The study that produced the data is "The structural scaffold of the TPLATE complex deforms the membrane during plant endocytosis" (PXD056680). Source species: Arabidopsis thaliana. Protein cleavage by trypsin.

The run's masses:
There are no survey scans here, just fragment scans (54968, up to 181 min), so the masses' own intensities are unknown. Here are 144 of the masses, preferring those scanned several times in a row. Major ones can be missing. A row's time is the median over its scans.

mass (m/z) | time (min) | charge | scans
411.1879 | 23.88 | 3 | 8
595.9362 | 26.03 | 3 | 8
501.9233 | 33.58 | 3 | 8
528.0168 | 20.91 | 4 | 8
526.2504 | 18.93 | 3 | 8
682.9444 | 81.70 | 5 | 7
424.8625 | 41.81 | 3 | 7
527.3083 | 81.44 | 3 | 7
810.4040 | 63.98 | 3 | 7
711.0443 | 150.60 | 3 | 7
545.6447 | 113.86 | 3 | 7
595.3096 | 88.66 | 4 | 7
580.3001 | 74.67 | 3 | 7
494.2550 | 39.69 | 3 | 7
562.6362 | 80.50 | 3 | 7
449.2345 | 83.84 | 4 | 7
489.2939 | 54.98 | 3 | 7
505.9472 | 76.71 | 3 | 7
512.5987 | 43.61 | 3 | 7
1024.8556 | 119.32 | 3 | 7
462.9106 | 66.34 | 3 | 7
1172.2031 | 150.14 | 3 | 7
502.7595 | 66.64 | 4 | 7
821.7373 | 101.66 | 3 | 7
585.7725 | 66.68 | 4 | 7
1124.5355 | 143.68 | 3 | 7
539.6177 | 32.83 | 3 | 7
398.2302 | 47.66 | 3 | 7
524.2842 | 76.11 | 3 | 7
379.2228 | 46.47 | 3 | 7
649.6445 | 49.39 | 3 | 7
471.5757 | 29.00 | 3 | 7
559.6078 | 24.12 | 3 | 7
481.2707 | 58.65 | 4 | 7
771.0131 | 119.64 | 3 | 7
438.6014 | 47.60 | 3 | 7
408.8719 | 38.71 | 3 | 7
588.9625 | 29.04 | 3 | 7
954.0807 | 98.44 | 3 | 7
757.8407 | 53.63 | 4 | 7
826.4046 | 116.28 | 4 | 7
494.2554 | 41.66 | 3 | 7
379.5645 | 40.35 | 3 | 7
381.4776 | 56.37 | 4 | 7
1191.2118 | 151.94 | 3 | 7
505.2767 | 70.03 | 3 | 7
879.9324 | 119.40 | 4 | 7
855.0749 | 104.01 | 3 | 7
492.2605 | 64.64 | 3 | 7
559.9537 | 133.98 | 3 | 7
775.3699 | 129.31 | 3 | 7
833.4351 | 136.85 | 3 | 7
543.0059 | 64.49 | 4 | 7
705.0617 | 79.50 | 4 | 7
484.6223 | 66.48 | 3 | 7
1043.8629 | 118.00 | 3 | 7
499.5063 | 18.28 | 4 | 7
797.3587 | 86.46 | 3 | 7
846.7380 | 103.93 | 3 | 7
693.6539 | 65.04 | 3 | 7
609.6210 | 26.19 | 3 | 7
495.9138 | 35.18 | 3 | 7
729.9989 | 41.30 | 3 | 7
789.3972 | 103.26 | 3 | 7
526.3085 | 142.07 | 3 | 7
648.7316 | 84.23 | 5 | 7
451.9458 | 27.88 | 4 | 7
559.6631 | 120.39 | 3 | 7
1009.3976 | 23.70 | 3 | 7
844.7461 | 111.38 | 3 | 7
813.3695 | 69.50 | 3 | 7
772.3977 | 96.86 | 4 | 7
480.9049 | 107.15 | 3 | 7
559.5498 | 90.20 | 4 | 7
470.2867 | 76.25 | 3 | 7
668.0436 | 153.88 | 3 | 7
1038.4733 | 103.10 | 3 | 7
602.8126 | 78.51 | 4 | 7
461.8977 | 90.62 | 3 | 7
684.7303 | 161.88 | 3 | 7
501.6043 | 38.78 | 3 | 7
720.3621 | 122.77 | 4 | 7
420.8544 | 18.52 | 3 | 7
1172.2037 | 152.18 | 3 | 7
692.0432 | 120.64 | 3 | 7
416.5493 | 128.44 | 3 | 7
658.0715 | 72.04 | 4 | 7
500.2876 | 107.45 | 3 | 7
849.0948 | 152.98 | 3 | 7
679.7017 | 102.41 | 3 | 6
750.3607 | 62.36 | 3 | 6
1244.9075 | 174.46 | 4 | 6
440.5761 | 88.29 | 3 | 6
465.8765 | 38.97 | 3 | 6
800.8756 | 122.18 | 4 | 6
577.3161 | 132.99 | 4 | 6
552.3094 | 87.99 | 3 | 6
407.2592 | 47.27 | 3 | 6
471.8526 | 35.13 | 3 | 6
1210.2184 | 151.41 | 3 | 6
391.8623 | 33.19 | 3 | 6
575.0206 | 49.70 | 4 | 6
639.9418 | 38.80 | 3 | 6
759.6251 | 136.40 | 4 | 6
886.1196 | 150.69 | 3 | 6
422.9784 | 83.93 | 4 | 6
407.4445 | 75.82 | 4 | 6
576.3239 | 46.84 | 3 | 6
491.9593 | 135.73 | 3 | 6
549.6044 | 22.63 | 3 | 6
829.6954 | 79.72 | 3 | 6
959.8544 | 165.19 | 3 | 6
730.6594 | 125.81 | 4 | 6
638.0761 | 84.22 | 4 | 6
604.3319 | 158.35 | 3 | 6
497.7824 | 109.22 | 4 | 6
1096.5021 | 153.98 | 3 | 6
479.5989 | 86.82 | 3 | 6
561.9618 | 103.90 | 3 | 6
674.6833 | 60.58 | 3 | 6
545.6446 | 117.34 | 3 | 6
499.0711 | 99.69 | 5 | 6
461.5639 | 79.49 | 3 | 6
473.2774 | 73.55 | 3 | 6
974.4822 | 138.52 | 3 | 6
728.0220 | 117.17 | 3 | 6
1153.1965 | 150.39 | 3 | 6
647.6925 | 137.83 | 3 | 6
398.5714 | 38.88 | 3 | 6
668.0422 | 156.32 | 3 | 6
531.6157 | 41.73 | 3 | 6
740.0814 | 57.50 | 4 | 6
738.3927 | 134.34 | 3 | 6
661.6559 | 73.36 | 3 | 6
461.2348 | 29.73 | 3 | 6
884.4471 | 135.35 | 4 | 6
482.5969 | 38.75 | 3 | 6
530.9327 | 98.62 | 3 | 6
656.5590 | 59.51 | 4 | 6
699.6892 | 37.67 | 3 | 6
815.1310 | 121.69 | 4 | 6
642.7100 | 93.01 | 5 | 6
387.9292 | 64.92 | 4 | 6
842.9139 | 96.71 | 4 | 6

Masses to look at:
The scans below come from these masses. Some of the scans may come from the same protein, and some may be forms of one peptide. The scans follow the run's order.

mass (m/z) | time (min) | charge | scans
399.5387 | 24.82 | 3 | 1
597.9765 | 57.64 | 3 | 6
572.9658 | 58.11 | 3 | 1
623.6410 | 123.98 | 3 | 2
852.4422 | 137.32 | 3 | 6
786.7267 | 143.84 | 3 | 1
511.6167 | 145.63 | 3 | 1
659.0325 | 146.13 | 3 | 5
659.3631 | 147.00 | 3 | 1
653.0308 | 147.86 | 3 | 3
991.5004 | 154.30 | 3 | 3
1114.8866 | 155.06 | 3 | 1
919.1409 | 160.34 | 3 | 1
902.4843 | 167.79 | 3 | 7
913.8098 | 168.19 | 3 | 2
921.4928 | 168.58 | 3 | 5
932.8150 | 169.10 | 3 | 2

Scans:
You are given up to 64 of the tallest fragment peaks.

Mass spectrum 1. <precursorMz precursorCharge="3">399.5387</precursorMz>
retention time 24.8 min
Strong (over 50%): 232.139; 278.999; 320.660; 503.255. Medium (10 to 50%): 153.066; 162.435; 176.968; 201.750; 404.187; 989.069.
Call: EGSLAVHVGDGR, 90%
Source protein: Protein-L-isoaspartate O-methyltransferase (AN1_LOCUS15174, A0A654FDX5)
Explained peaks: 320.660 y6^2, 232.139 y2, 503.255 y5, 404.187 y4

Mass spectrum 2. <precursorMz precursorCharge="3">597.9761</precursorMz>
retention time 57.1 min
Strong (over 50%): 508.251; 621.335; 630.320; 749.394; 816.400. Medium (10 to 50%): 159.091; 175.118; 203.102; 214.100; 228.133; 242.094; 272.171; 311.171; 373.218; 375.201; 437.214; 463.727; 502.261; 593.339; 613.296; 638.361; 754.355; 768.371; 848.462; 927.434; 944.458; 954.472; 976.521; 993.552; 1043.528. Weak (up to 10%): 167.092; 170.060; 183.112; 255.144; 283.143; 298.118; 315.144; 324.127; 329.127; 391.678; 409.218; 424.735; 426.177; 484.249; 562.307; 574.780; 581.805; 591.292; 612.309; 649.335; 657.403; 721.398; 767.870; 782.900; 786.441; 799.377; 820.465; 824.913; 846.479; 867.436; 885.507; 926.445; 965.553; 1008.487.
Call: H[+57.0215]EIALQVQWQETPR, 45% or [+57.0215]-HEIALQVQWQETPR, 15% or HE[+57.0215]IALQVQWQETPR, 15%
Positional isomers that this scan does not fully resolve.
Source protein: Transducin/WD40 repeat-like superfamily protein (AN1_LOCUS15418, A0A654FHP1), if the peptide is right
Explained peaks, assuming the first: 749.394 b6, 816.400 y6, 508.251 b4, 621.335 b5, 630.320 y5, 944.458 y7, 976.521 b8, 848.462 b7, 502.261 y4, 159.091 immonium W, 272.171 y2, 927.434 y7-17, 1043.528 y8, 373.218 y3, 437.214 b3, 375.201 b6^2, 463.727 y7-18^2, 228.133 QV internal, 593.339 a5, 311.171 b5^2, 175.118 y1, 613.296 y5-17, 409.218 a3, 581.805 b9^2, 612.309 y5-18, 721.398 a6, 255.144 y2-17, 167.092 a1, 820.465 a7, 315.144 QW internal, 484.249 y4-18, 926.445 y7-18, 799.377 y6-17, 424.735 b7^2, 324.127 b2

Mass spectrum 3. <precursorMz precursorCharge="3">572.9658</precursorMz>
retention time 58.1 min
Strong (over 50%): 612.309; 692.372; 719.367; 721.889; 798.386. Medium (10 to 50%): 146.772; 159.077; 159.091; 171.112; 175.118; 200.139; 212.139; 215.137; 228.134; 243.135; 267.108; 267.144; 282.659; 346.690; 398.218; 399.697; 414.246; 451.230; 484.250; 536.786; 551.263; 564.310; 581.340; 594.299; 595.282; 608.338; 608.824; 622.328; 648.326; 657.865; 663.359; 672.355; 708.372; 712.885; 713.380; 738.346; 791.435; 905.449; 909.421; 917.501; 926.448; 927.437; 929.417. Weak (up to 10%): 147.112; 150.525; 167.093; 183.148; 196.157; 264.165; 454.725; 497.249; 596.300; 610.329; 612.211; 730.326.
Call: HEIALQVQWQE[-18.0106]TPR, 50% or HEIALQVQWQET[-18.0106]PR, 40%
Positional isomers that this scan does not fully resolve.
Source protein: Transducin/WD40 repeat-like superfamily protein (AN1_LOCUS15418, A0A654FHP1)
Explained peaks, assuming the first: 798.386 y6, 692.372 b6, 612.309 y5, 484.250 y4, 564.310 b5, 451.230 b4, 159.091 immonium W, 200.139 QV-28 internal, 926.448 y7, 175.118 y1, 791.435 b7, 909.421 y7-17, 228.134 QV internal, 243.135 EI internal, 595.282 y5-17, 399.697 y6^2, 594.299 y5-18, 267.108 b2, 282.659 b5^2, 215.137 EI-28 internal, 346.690 b6^2, 454.725 y7-18^2

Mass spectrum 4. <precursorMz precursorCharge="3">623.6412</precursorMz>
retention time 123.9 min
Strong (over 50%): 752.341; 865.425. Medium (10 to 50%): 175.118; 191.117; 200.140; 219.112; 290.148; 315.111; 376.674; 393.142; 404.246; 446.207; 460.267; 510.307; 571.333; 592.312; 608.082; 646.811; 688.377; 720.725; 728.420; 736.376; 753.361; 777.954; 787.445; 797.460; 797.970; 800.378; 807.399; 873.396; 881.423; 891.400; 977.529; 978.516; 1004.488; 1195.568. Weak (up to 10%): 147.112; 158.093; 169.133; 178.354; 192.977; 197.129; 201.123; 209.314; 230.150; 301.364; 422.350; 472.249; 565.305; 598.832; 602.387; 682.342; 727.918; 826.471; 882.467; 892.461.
Call: FAALSSPGC[+57.0215]IIC[+57.0215]GMGSIK, 99%
Source protein: Transducin/WD40 repeat-like superfamily protein (AN1_LOCUS15418, A0A654FHP1)
Explained peaks: 752.341 y7, 865.425 y8, 592.312 y6, 646.811 y12^2, 219.112 b2, 978.516 y9, 891.400 b9, 191.117 a2, 290.148 b3, 404.246 y4, 873.396 b9-18, 1004.488 b10, 1195.568 y11, 376.674 y7^2, 315.111 PGC[+57.0215] internal, 201.123 LS internal, 472.249 b5-18, 147.112 y1

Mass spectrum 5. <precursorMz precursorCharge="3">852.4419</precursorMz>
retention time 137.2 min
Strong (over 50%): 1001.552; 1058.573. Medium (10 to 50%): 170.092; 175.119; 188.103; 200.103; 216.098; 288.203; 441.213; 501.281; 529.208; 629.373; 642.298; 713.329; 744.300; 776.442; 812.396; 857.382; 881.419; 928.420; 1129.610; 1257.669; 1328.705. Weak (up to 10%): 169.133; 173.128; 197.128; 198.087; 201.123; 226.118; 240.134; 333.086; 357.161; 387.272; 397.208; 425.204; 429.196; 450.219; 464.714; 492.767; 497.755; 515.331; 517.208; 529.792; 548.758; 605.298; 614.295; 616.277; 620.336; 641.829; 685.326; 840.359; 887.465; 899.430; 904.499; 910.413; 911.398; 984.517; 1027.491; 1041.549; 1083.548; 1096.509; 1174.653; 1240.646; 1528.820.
Call: [+57.0215]-SAPVC[+57.0215]GDLAVSLAQAGPQFNQVLR, 40%
Source protein: Transducin/WD40 repeat-like superfamily protein (AN1_LOCUS15418, A0A654FHP1), if the peptide is right
Explained peaks: 1058.573 y9, 1001.552 y8, 1129.610 y10, 188.103 a2, 1257.669 y11, 776.442 y6, 216.098 b2, 529.208 PVC[+57.0215]GD internal, 501.281 y8^2, 1328.705 y12, 928.420 b9, 175.119 y1, 629.373 y5, 200.103 AQ internal, 744.300 b7, 288.203 y2, 857.382 b8, 357.161 PVC[+57.0215] internal, 1096.509 b11-18, 904.499 y7, 226.118 PQ internal, 198.087 b2-18, 1240.646 y11-17, 1528.820 y14, 201.123 SL internal, 169.133 PV-28 internal, 1027.491 b10, 197.128 PV internal, 515.331 y4, 529.792 y9^2, 387.272 y3, 333.086 C[+57.0215]GD internal, 1041.549 y9-17, 173.128 SL-28 internal, 910.413 b9-18, 492.767 y8-17^2

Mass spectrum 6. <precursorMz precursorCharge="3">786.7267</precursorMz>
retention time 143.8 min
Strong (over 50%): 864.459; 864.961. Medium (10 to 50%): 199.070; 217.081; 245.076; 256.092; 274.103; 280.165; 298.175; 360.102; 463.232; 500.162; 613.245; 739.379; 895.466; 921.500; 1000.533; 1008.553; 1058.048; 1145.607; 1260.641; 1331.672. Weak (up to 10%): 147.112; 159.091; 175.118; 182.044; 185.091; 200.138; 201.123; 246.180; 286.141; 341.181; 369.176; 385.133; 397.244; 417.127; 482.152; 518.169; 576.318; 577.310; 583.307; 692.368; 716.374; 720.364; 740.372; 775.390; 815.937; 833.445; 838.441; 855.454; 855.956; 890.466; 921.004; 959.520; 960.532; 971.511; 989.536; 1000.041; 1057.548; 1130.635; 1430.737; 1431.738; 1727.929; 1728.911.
Call: N[+0.9840]EDGTIPSIVADHIGVYLGC[+57.0215]VK, 98%
Source protein: Transducin/WD40 repeat-like superfamily protein (AN1_LOCUS15418, A0A654FHP1)
Explained peaks: 864.961 y16^2+i, 864.459 y16^2, 895.466 y8, 217.081 a2, 500.162 b5-18, 245.076 b2, 298.175 IPS internal, 1331.672 y12, 739.379 y6, 921.500 y17^2+i, 1145.607 y10, 1008.553 y9, 360.102 b3, 613.245 b6-18, 274.103 DGT internal, 1260.641 y11, 463.232 y4, 280.165 IPS-18 internal, 256.092 DGT-18 internal, 1058.048 y20^2+i, 185.091 PS internal, 855.956 y16-17^2, 583.307 PSIVAD internal, 1431.738 y13+i, 921.004 y17^2, 1430.737 y13, 147.112 y1, 855.454 y16-18^2, 576.318 y5, 397.244 PSIV internal, 246.180 y2, 1000.041 y19^2, 971.511 y18^2, 815.937 y15^2, 1057.548 y20^2, 201.123 SI internal, 518.169 b5, 838.441 y7, 417.127 b4, 286.141 VAD internal, 1727.929 y16

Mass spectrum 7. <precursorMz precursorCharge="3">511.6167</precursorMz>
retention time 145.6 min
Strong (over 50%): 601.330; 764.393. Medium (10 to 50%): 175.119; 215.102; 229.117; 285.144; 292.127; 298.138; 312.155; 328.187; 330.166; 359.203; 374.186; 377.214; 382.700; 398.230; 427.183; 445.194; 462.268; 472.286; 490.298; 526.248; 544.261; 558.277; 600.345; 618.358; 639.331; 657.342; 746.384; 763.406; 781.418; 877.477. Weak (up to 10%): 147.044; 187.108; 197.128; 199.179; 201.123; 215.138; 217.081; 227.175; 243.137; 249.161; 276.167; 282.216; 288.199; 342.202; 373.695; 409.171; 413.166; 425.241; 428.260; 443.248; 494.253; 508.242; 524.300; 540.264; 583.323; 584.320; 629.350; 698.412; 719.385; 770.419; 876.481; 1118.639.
Call: not identified

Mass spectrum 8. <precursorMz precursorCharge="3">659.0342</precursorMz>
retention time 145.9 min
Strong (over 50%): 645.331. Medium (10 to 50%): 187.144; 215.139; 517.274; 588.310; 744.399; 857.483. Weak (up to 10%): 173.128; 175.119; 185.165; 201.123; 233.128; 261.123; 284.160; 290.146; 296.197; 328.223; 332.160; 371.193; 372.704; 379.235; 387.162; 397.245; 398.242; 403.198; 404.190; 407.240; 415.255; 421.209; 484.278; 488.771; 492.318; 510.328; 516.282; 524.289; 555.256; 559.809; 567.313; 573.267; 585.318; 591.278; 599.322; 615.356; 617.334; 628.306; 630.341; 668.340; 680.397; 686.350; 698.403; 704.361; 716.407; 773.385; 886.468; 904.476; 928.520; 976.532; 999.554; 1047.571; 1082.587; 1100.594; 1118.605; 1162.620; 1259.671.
Call: TILSISTPYAALVGALNDR, 99%
Source protein: Transducin/WD40 repeat-like superfamily protein (AN1_LOCUS15418, A0A654FHP1)
Explained peaks: 645.331 y6, 744.399 y7, 187.144 a2, 215.139 b2, 588.310 y5, 857.483 y8, 517.274 y4, 175.119 y1, 1259.671 y12, 928.520 y9, 404.190 y3, 397.245 b4-18, 999.554 y10, 328.223 b3, 332.160 PYA internal, 403.198 PYAA internal, 1100.594 b11-18, 510.328 b5-18, 516.282 PYAAL internal, 698.403 b7-18, 1118.605 b11, 201.123 LS internal, 630.341 y12^2, 261.123 PY internal, 415.255 b4, 628.306 y6-17, 233.128 PY-28 internal, 372.704 y7^2, 387.162 y3-17, 1162.620 y11, 173.128 LS-28 internal, 1047.571 b10, 290.146 y2, 976.532 b9

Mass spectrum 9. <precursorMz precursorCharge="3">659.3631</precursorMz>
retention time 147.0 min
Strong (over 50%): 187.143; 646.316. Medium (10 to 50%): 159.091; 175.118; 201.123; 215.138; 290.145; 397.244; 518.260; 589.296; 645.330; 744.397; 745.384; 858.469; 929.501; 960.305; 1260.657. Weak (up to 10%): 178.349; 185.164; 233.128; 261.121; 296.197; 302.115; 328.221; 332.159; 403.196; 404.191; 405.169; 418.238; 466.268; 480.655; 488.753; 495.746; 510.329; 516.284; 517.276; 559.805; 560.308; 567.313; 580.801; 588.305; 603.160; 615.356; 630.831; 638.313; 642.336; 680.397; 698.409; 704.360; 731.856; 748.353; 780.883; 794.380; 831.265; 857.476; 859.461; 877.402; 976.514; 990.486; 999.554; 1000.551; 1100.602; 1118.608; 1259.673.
Against scan 8, this peptide measures about 0.99 Da heavier. Shared peaks include that scan's b2, b3, b11, y1 and y2. Shifted by that mass: that scan's y3 to 405.169, y4 to 518.260, y5 to 589.296, y6 to 646.316, y7 to 745.384.
Call: TILSISTPYAALVGALN[+0.9840]DR, 95%
Source protein: Transducin/WD40 repeat-like superfamily protein (AN1_LOCUS15418, A0A654FHP1)
Explained peaks: 646.316 y6, 187.143 a2, 745.384 y7, 215.138 b2, 175.118 y1, 290.145 y2, 858.469 y8, 397.244 b4-18, 1260.657 y12, 589.296 y5, 518.260 y4, 929.501 y9, 201.123 LS internal, 403.196 PYAA internal, 516.284 PYAAL internal, 332.159 PYA internal, 405.169 y3, 630.831 y12^2, 328.221 b3, 1118.608 b11, 1100.602 b11-18, 233.128 PY-28 internal, 1000.551 y10, 261.121 PY internal, 698.409 b7-18, 510.329 b5-18

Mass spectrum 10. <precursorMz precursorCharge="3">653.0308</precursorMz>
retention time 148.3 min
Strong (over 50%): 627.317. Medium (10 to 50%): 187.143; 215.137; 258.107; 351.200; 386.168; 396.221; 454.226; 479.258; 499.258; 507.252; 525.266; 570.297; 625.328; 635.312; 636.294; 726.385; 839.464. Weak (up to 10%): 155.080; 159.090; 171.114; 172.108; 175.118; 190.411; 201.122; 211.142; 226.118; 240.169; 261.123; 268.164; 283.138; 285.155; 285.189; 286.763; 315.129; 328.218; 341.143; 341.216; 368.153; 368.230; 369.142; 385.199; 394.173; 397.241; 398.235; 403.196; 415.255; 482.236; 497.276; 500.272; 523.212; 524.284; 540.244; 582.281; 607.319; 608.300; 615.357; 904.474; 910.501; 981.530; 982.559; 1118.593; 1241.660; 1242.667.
Relative to scan 8, the neutral mass is about 18.01 Da lighter. Recurring here: that scan's b2, b3, b4, b11 and y1. Moved by the same mass: that scan's y4 to 499.258, y5 to 570.297, y6 to 627.317, y7 to 726.385, y8 to 839.464.
Call: TILSISTPYAALVGALND[-18.0106]R, 90%
Source protein: Transducin/WD40 repeat-like superfamily protein (AN1_LOCUS15418, A0A654FHP1)
Explained peaks: 627.317 y6, 726.385 y7, 187.143 a2, 215.137 b2, 386.168 y3, 499.258 y4, 570.297 y5, 839.464 y8, 910.501 y9, 201.122 LS internal, 1242.667 y12+i, 1241.660 y12, 1118.593 b11, 981.530 y10, 415.255 b4, 328.218 b3, 397.241 b4-18, 615.357 b6, 175.118 y1, 261.123 PY internal, 403.196 PYAA internal, 341.216 ALVG internal, 482.236 y4-17

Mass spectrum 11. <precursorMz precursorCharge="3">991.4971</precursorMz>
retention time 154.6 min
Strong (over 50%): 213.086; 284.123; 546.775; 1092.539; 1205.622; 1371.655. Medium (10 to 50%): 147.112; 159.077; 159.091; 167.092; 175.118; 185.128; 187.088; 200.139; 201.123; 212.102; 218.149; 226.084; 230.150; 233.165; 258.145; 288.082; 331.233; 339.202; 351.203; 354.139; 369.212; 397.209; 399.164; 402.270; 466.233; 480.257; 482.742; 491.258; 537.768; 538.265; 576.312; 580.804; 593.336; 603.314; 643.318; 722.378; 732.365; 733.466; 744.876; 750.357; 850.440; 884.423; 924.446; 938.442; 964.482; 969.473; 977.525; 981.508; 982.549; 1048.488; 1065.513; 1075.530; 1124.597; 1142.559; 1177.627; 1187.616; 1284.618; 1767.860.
Call: TGLAHLEQNQLPDALSC[+57.0215]FDEAFLALAK, 99%
Source protein: Transducin/WD40 repeat-like superfamily protein (AN1_LOCUS15418, A0A654FHP1)
Explained peaks: 1205.622 b11, 1092.539 b10, 284.123 PDA internal, 213.086 PD internal, 546.775 b10^2, 1371.655 y12, 964.482 b9, 722.378 b7, 850.440 b8, 1767.860 y16, 1284.618 y11, 1124.597 y10, 977.525 y9, 218.149 y2, 480.257 b5, 402.270 y4, 884.423 y16^2, 593.336 b6, 538.265 b10-17^2, 1177.627 a11, 482.742 b9^2, 331.233 y3, 397.209 LPDA internal, 201.123 y2-17, 159.077 b2, 603.314 b11^2, 537.768 b10-18^2, 185.128 LA internal, 1187.616 b11-18, 733.466 y7, 744.876 b14^2, 147.112 y1, 200.139 y2-18, 339.202 QLP internal

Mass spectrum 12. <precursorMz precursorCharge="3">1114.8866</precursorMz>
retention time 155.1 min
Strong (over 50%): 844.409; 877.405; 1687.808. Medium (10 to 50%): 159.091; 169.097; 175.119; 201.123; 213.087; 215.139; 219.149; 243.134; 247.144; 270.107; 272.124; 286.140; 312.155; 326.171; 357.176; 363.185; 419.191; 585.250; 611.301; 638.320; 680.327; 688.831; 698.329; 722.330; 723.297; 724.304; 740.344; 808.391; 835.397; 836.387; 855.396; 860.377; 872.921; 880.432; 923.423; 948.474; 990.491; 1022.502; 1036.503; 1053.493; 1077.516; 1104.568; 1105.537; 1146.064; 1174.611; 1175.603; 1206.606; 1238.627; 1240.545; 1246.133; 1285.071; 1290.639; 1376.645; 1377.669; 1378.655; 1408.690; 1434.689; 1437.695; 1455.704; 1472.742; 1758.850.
Call: LENNGPDLSIFVGDLAPDVSDALLHETFSEK, 90%
Source protein: Polyadenylate-binding protein RBP47C' (RBP47C', Q9SX80)
Explained peaks: 1687.808 y15, 844.409 y15^2, 877.405 y7, 213.087 PD internal, 990.491 y8, 215.139 a2, 611.301 y5, 1174.611 y10, 357.176 b3, 243.134 b2, 740.344 y6, 836.387 b8-17, 419.191 FVGD internal, 270.107 GPD internal, 1022.502 y19^2, 1376.645 y12, 286.140 GDL internal, 272.124 VGD internal, 201.123 LS internal, 1758.850 y16, 1036.503 b10-17, 363.185 y3, 688.831 y12^2, 722.330 y6-18, 835.397 b8-18, 169.097 AP internal, 326.171 PDL internal, 247.144 FV internal, 585.250 PDVSDA internal, 723.297 b7-17, 1408.690 b27-17^2, 860.377 y7-17, 312.155 PDV internal, 680.327 y12-17^2, 923.423 b9-17, 219.149 FV-28 internal

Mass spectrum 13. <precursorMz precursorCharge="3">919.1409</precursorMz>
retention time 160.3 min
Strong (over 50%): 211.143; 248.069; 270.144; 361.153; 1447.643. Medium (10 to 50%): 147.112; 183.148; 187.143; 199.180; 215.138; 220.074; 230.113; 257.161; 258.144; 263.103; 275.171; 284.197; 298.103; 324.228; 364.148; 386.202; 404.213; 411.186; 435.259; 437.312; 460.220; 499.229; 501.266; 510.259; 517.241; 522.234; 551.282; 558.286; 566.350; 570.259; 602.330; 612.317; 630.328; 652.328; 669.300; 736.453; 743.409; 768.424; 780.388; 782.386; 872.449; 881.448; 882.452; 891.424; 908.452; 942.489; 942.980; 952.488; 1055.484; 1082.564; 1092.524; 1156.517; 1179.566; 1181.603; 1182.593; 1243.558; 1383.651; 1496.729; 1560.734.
Call: SC[+57.0215]LVGLLEPLLIGFSTM[+15.9949]QQTFEQK, 99%
Source protein: Transducin/WD40 repeat-like superfamily protein (AN1_LOCUS15418, A0A654FHP1)
Explained peaks: 248.069 b2, 361.153 b3, 1447.643 y12, 211.143 PL internal, 324.228 PLL internal, 551.282 y4, 258.144 y2-17, 652.328 y5, 386.202 y3-18, 1383.651 y12-64, 872.449 b8, 630.328 b6, 1243.558 y10, 183.148 PL-28 internal, 275.171 y2, 460.220 b4, 908.452 y7, 404.213 y3, 1156.517 y9, 891.424 y7-17, 743.409 b7, 1560.734 y13, 284.197 GLL internal, 612.317 b6-18, 220.074 a2, 230.113 QT internal, 602.330 a6, 1179.566 y10-64, 780.388 y6, 437.312 PLLI internal, 1496.729 y13-64, 147.112 y1, 257.161 y2-18, 1055.484 y8, 517.241 b5, 570.259 y9-17^2, 1092.524 y9-64, 499.229 b5-18, 942.489 y16^2
Probable co-eluting peptide: FDTLC[+57.0215]DLYDTLTITQAVIFC[+57.0215]NTK [z=3] - 263.103 b2, 364.148 b3, 522.234 y4, 669.300 y5, 782.386 y6, 881.448 y7, 952.488 y8, 1181.603 y10

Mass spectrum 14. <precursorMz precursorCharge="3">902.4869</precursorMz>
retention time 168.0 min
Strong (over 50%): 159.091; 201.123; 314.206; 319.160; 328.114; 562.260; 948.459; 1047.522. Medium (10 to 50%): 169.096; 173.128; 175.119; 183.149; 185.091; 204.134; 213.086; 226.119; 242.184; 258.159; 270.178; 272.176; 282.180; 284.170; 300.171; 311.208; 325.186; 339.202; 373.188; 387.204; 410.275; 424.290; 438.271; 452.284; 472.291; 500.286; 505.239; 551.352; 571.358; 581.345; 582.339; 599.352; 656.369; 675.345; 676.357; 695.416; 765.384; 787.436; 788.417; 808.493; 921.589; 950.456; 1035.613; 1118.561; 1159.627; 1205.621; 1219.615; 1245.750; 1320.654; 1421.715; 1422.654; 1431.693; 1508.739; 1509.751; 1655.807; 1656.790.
Call: SLLWVGPALLFSTTTAVC[+57.0215]LLGWDGK, 99%
Source protein: Transducin/WD40 repeat-like superfamily protein (AN1_LOCUS15418, A0A654FHP1)
Explained peaks: 562.260 y5, 201.123 b2, 159.091 immonium W, 314.206 b3, 948.459 y8, 1047.522 y9, 319.160 y3, 675.345 y6, 500.286 b4, 599.352 b5, 173.128 a2, 204.134 y2, 505.239 y4, 1118.561 y10, 300.171 LW internal, 1219.615 y11, 325.186 VGPA internal, 282.180 PAL internal, 1320.654 y12, 339.202 GPAL internal, 169.096 PA internal, 226.119 GPA internal, 1509.751 y14+i, 1655.807 y15, 472.291 a4, 571.358 a5, 1508.739 y14, 272.176 LW-28 internal, 1421.715 y13, 373.188 VC[+57.0215]L internal, 656.369 b6, 387.204 C[+57.0215]LL internal, 581.345 b5-18

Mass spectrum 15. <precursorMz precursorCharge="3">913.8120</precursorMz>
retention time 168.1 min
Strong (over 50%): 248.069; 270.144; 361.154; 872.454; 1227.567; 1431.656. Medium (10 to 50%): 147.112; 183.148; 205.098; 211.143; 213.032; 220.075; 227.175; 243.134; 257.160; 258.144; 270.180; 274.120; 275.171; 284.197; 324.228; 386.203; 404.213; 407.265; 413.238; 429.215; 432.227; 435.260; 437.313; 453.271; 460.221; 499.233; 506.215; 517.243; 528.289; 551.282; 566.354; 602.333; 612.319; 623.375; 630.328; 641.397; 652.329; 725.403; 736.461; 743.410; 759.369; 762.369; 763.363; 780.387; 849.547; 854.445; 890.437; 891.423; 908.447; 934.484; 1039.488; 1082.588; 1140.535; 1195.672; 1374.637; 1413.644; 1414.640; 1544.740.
Against scan 13, the neutral mass is about 15.99 Da lighter. Recurring here: scan 13's b8, y1, y2, y3, y4, y5, y6 and y7. Shifted by that mass: scan 13's y8 to 1039.488, y9 to 1140.535, y10 to 1227.567, y12 to 1431.656, y13 to 1544.740.
Call: SC[+57.0215]LVGLLEPLLIGFSTMQQTFEQK, 99%
Source protein: Transducin/WD40 repeat-like superfamily protein (AN1_LOCUS15418, A0A654FHP1)
Explained peaks: 361.154 b3, 1431.656 y12, 248.069 b2, 1227.567 y10, 872.454 b8, 551.282 y4, 652.329 y5, 211.143 PL internal, 1039.488 y8, 324.228 PLL internal, 908.447 y7, 630.328 b6, 1140.535 y9, 780.387 y6, 891.423 y7-17, 743.410 b7, 386.203 y3-18, 1544.740 y13, 460.221 b4, 258.144 y2-17, 275.171 y2, 1374.637 y11, 183.148 PL-28 internal, 404.213 y3, 1082.588 b10, 763.363 y6-17, 612.319 b6-18, 257.160 y2-18, 517.243 b5, 499.233 b5-18, 1414.640 y12-17, 437.313 PLLI internal, 284.197 GLL internal, 602.333 a6, 1195.672 b11, 453.271 LLEP internal, 147.112 y1, 270.180 LVG internal, 274.120 C[+57.0215]L internal, 1413.644 y12-18, 854.445 b8-18, 934.484 y16^2, 243.134 LE internal, 432.227 a4, 413.238 GLLE internal, 890.437 y7-18, 205.098 GF internal, 220.075 a2, 725.403 b7-18, 641.397 PLLIGF internal, 227.175 LL internal

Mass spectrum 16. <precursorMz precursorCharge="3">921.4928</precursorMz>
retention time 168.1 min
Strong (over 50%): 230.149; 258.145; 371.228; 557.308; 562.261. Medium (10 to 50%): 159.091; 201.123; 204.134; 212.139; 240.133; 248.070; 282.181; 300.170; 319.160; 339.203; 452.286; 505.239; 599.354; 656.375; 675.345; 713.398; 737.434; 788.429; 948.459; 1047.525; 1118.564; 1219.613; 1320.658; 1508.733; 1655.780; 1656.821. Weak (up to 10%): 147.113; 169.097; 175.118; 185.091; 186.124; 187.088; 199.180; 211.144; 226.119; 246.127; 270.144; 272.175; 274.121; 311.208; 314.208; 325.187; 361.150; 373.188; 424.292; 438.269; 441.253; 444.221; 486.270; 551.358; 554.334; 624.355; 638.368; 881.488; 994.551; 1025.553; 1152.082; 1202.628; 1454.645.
Compared with scan 14, this peptide measures about 57.02 Da heavier. Recurring here: scan 14's y5, y6, y8, y9, y10, y11, y12 and y14. Moved by the same mass: scan 14's b2 to 258.145, b3 to 371.228, b4 to 557.308, b5 to 656.375, b6 to 713.398.
Call: [+57.0215]-SLLWVGPALLFSTTTAVC[+57.0215]LLGWDGK, 75%
Source protein: Transducin/WD40 repeat-like superfamily protein (AN1_LOCUS15418, A0A654FHP1), if the peptide is right
Explained peaks: 371.228 b3, 258.145 b2, 230.149 a2, 562.261 y5, 557.308 b4, 656.375 b5, 1047.525 y9, 319.160 y3, 948.459 y8, 675.345 y6, 204.134 y2, 1118.564 y10, 505.239 y4, 159.091 immonium W, 788.429 y7, 1508.733 y14, 339.203 GPAL internal, 1219.613 y11, 1320.658 y12, 300.170 LW internal, 282.181 PAL internal, 713.398 b6, 240.133 b2-18, 274.121 C[+57.0215]L internal, 226.119 GPA internal, 246.127 C[+57.0215]L-28 internal, 169.097 PA internal, 186.124 y2-18, 881.488 b8, 147.113 y1, 272.175 LW-28 internal, 373.188 VC[+57.0215]L internal, 325.187 VGPA internal, 486.270 VC[+57.0215]LL internal, 638.368 b5-18

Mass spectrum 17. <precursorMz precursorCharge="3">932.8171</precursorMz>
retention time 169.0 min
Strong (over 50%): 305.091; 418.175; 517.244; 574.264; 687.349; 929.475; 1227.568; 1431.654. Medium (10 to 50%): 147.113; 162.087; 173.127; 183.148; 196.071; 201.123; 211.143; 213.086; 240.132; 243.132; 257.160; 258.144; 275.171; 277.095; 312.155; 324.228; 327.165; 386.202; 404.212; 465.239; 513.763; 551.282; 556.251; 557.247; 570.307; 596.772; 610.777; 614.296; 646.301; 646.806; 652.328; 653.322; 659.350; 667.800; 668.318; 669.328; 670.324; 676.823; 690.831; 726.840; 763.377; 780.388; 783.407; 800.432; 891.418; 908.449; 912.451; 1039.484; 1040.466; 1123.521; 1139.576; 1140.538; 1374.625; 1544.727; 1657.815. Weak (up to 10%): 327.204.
Against scan 15, the neutral mass is about 57.02 Da heavier. Shared peaks include scan 15's y6, y7, y8, y9, y10, y11, y12 and y13. Shifted by that mass: that scan's b2 to 305.091, b3 to 418.175, b4 to 517.244, b5 to 574.264, b6 to 687.349.
Call: [+57.0215]-SC[+57.0215]LVGLLEPLLIGFSTMQQTFEQK, 85%
Source protein: Transducin/WD40 repeat-like superfamily protein (AN1_LOCUS15418, A0A654FHP1)
Explained peaks: 687.349 b6, 1431.654 y12, 929.475 b8, 418.175 b3, 574.264 b5, 305.091 b2, 517.244 b4, 1227.568 y10, 800.432 b7, 211.143 PL internal, 1140.538 y9, 1039.484 y8, 652.328 y5, 551.282 y4, 324.228 PLL internal, 908.449 y7, 780.388 y6, 183.148 PL-28 internal, 891.418 y7-17, 258.144 y2-17, 386.202 y3-18, 1374.625 y11, 1544.727 y13, 404.212 y3, 275.171 y2, 659.350 a6, 147.113 y1, 257.160 y2-18, 243.132 LE internal, 1657.815 y14, 277.095 a2, 556.251 b5-18

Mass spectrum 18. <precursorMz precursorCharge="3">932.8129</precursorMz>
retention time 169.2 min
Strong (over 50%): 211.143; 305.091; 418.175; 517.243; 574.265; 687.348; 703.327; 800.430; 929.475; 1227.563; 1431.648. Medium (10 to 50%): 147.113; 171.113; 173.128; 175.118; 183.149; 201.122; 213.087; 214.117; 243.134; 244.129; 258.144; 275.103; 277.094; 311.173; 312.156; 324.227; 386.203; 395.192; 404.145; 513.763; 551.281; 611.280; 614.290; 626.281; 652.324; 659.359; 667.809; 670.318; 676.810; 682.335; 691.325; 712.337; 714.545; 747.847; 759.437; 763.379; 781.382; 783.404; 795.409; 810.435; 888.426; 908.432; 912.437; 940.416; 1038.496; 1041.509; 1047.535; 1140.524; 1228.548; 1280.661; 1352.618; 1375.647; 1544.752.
Same precursor as scan 17 and at about the same time. The peaks in common include that scan's b8, y1, y4, y5, y9, y10, y12 and y13.
Call: [+57.0215]-SC[+57.0215]LVGLLEPLLIGFSTMQQTFEQK, 90%
Source protein: Transducin/WD40 repeat-like superfamily protein (AN1_LOCUS15418, A0A654FHP1)
Explained peaks: 687.348 b6, 418.175 b3, 929.475 b8, 305.091 b2, 1431.648 y12, 574.265 b5, 1227.563 y10, 517.243 b4, 800.430 b7, 211.143 PL internal, 183.149 PL-28 internal, 1140.524 y9, 652.324 y5, 551.281 y4, 258.144 y2-17, 324.227 PLL internal, 243.134 LE internal, 147.113 y1, 386.203 y3-18, 1544.752 y13, 277.094 a2, 614.290 y10^2, 171.113 GL internal

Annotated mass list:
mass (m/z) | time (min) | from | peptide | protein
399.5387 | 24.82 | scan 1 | EGSLAVHVGDGR | Protein-L-isoaspartate O-methyltransferase (A0A654FDX5)
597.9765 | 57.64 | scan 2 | H[+57.0215]EIALQVQWQETPR (only a guess) | Transducin/WD40 repeat-like superfamily protein (A0A654FHP1), if the peptide is right
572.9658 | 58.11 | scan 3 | HEIALQVQWQE[-18.0106]TPR (site uncertain) | Transducin/WD40 repeat-like superfamily protein (A0A654FHP1)
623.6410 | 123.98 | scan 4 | FAALSSPGC[+57.0215]IIC[+57.0215]GMGSIK | Transducin/WD40 repeat-like superfamily protein (A0A654FHP1)
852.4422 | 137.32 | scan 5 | [+57.0215]-SAPVC[+57.0215]GDLAVSLAQAGPQFNQVLR (only a guess) | Transducin/WD40 repeat-like superfamily protein (A0A654FHP1), if the peptide is right
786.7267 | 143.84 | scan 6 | N[+0.9840]EDGTIPSIVADHIGVYLGC[+57.0215]VK | Transducin/WD40 repeat-like superfamily protein (A0A654FHP1)
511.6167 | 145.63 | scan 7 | unlabelled | -
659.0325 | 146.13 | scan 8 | TILSISTPYAALVGALNDR | Transducin/WD40 repeat-like superfamily protein (A0A654FHP1)
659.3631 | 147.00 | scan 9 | TILSISTPYAALVGALN[+0.9840]DR | Transducin/WD40 repeat-like superfamily protein (A0A654FHP1)
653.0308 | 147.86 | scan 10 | TILSISTPYAALVGALND[-18.0106]R | Transducin/WD40 repeat-like superfamily protein (A0A654FHP1)
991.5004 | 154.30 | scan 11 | TGLAHLEQNQLPDALSC[+57.0215]FDEAFLALAK | Transducin/WD40 repeat-like superfamily protein (A0A654FHP1)
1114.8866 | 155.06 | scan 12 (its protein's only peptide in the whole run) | LENNGPDLSIFVGDLAPDVSDALLHETFSEK | RBP47C' (rests on one peptide)
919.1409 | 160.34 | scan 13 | SC[+57.0215]LVGLLEPLLIGFSTM[+15.9949]QQTFEQK | Transducin/WD40 repeat-like superfamily protein (A0A654FHP1)
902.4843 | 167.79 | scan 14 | SLLWVGPALLFSTTTAVC[+57.0215]LLGWDGK | Transducin/WD40 repeat-like superfamily protein (A0A654FHP1)
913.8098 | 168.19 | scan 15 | SC[+57.0215]LVGLLEPLLIGFSTMQQTFEQK | Transducin/WD40 repeat-like superfamily protein (A0A654FHP1)
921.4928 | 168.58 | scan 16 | [+57.0215]-SLLWVGPALLFSTTTAVC[+57.0215]LLGWDGK (uncertain) | Transducin/WD40 repeat-like superfamily protein (A0A654FHP1), if the peptide is right
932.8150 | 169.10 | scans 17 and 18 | [+57.0215]-SC[+57.0215]LVGLLEPLLIGFSTMQQTFEQK | Transducin/WD40 repeat-like superfamily protein (A0A654FHP1)

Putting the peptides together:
- Scans 3, 4, 6, 8, 9, 10, 11, 13, 14, 15, 17 and 18: 7 peptides of Transducin/WD40 repeat-like superfamily protein (AN1_LOCUS15418, A0A654FHP1). These scans cover residues 678-691, 707-731, 734-752, 773-796, 1013-1034, 1374-1400 and 1551-1568 of its 1584 residues. Scans 2, 5 and 16 may belong here too.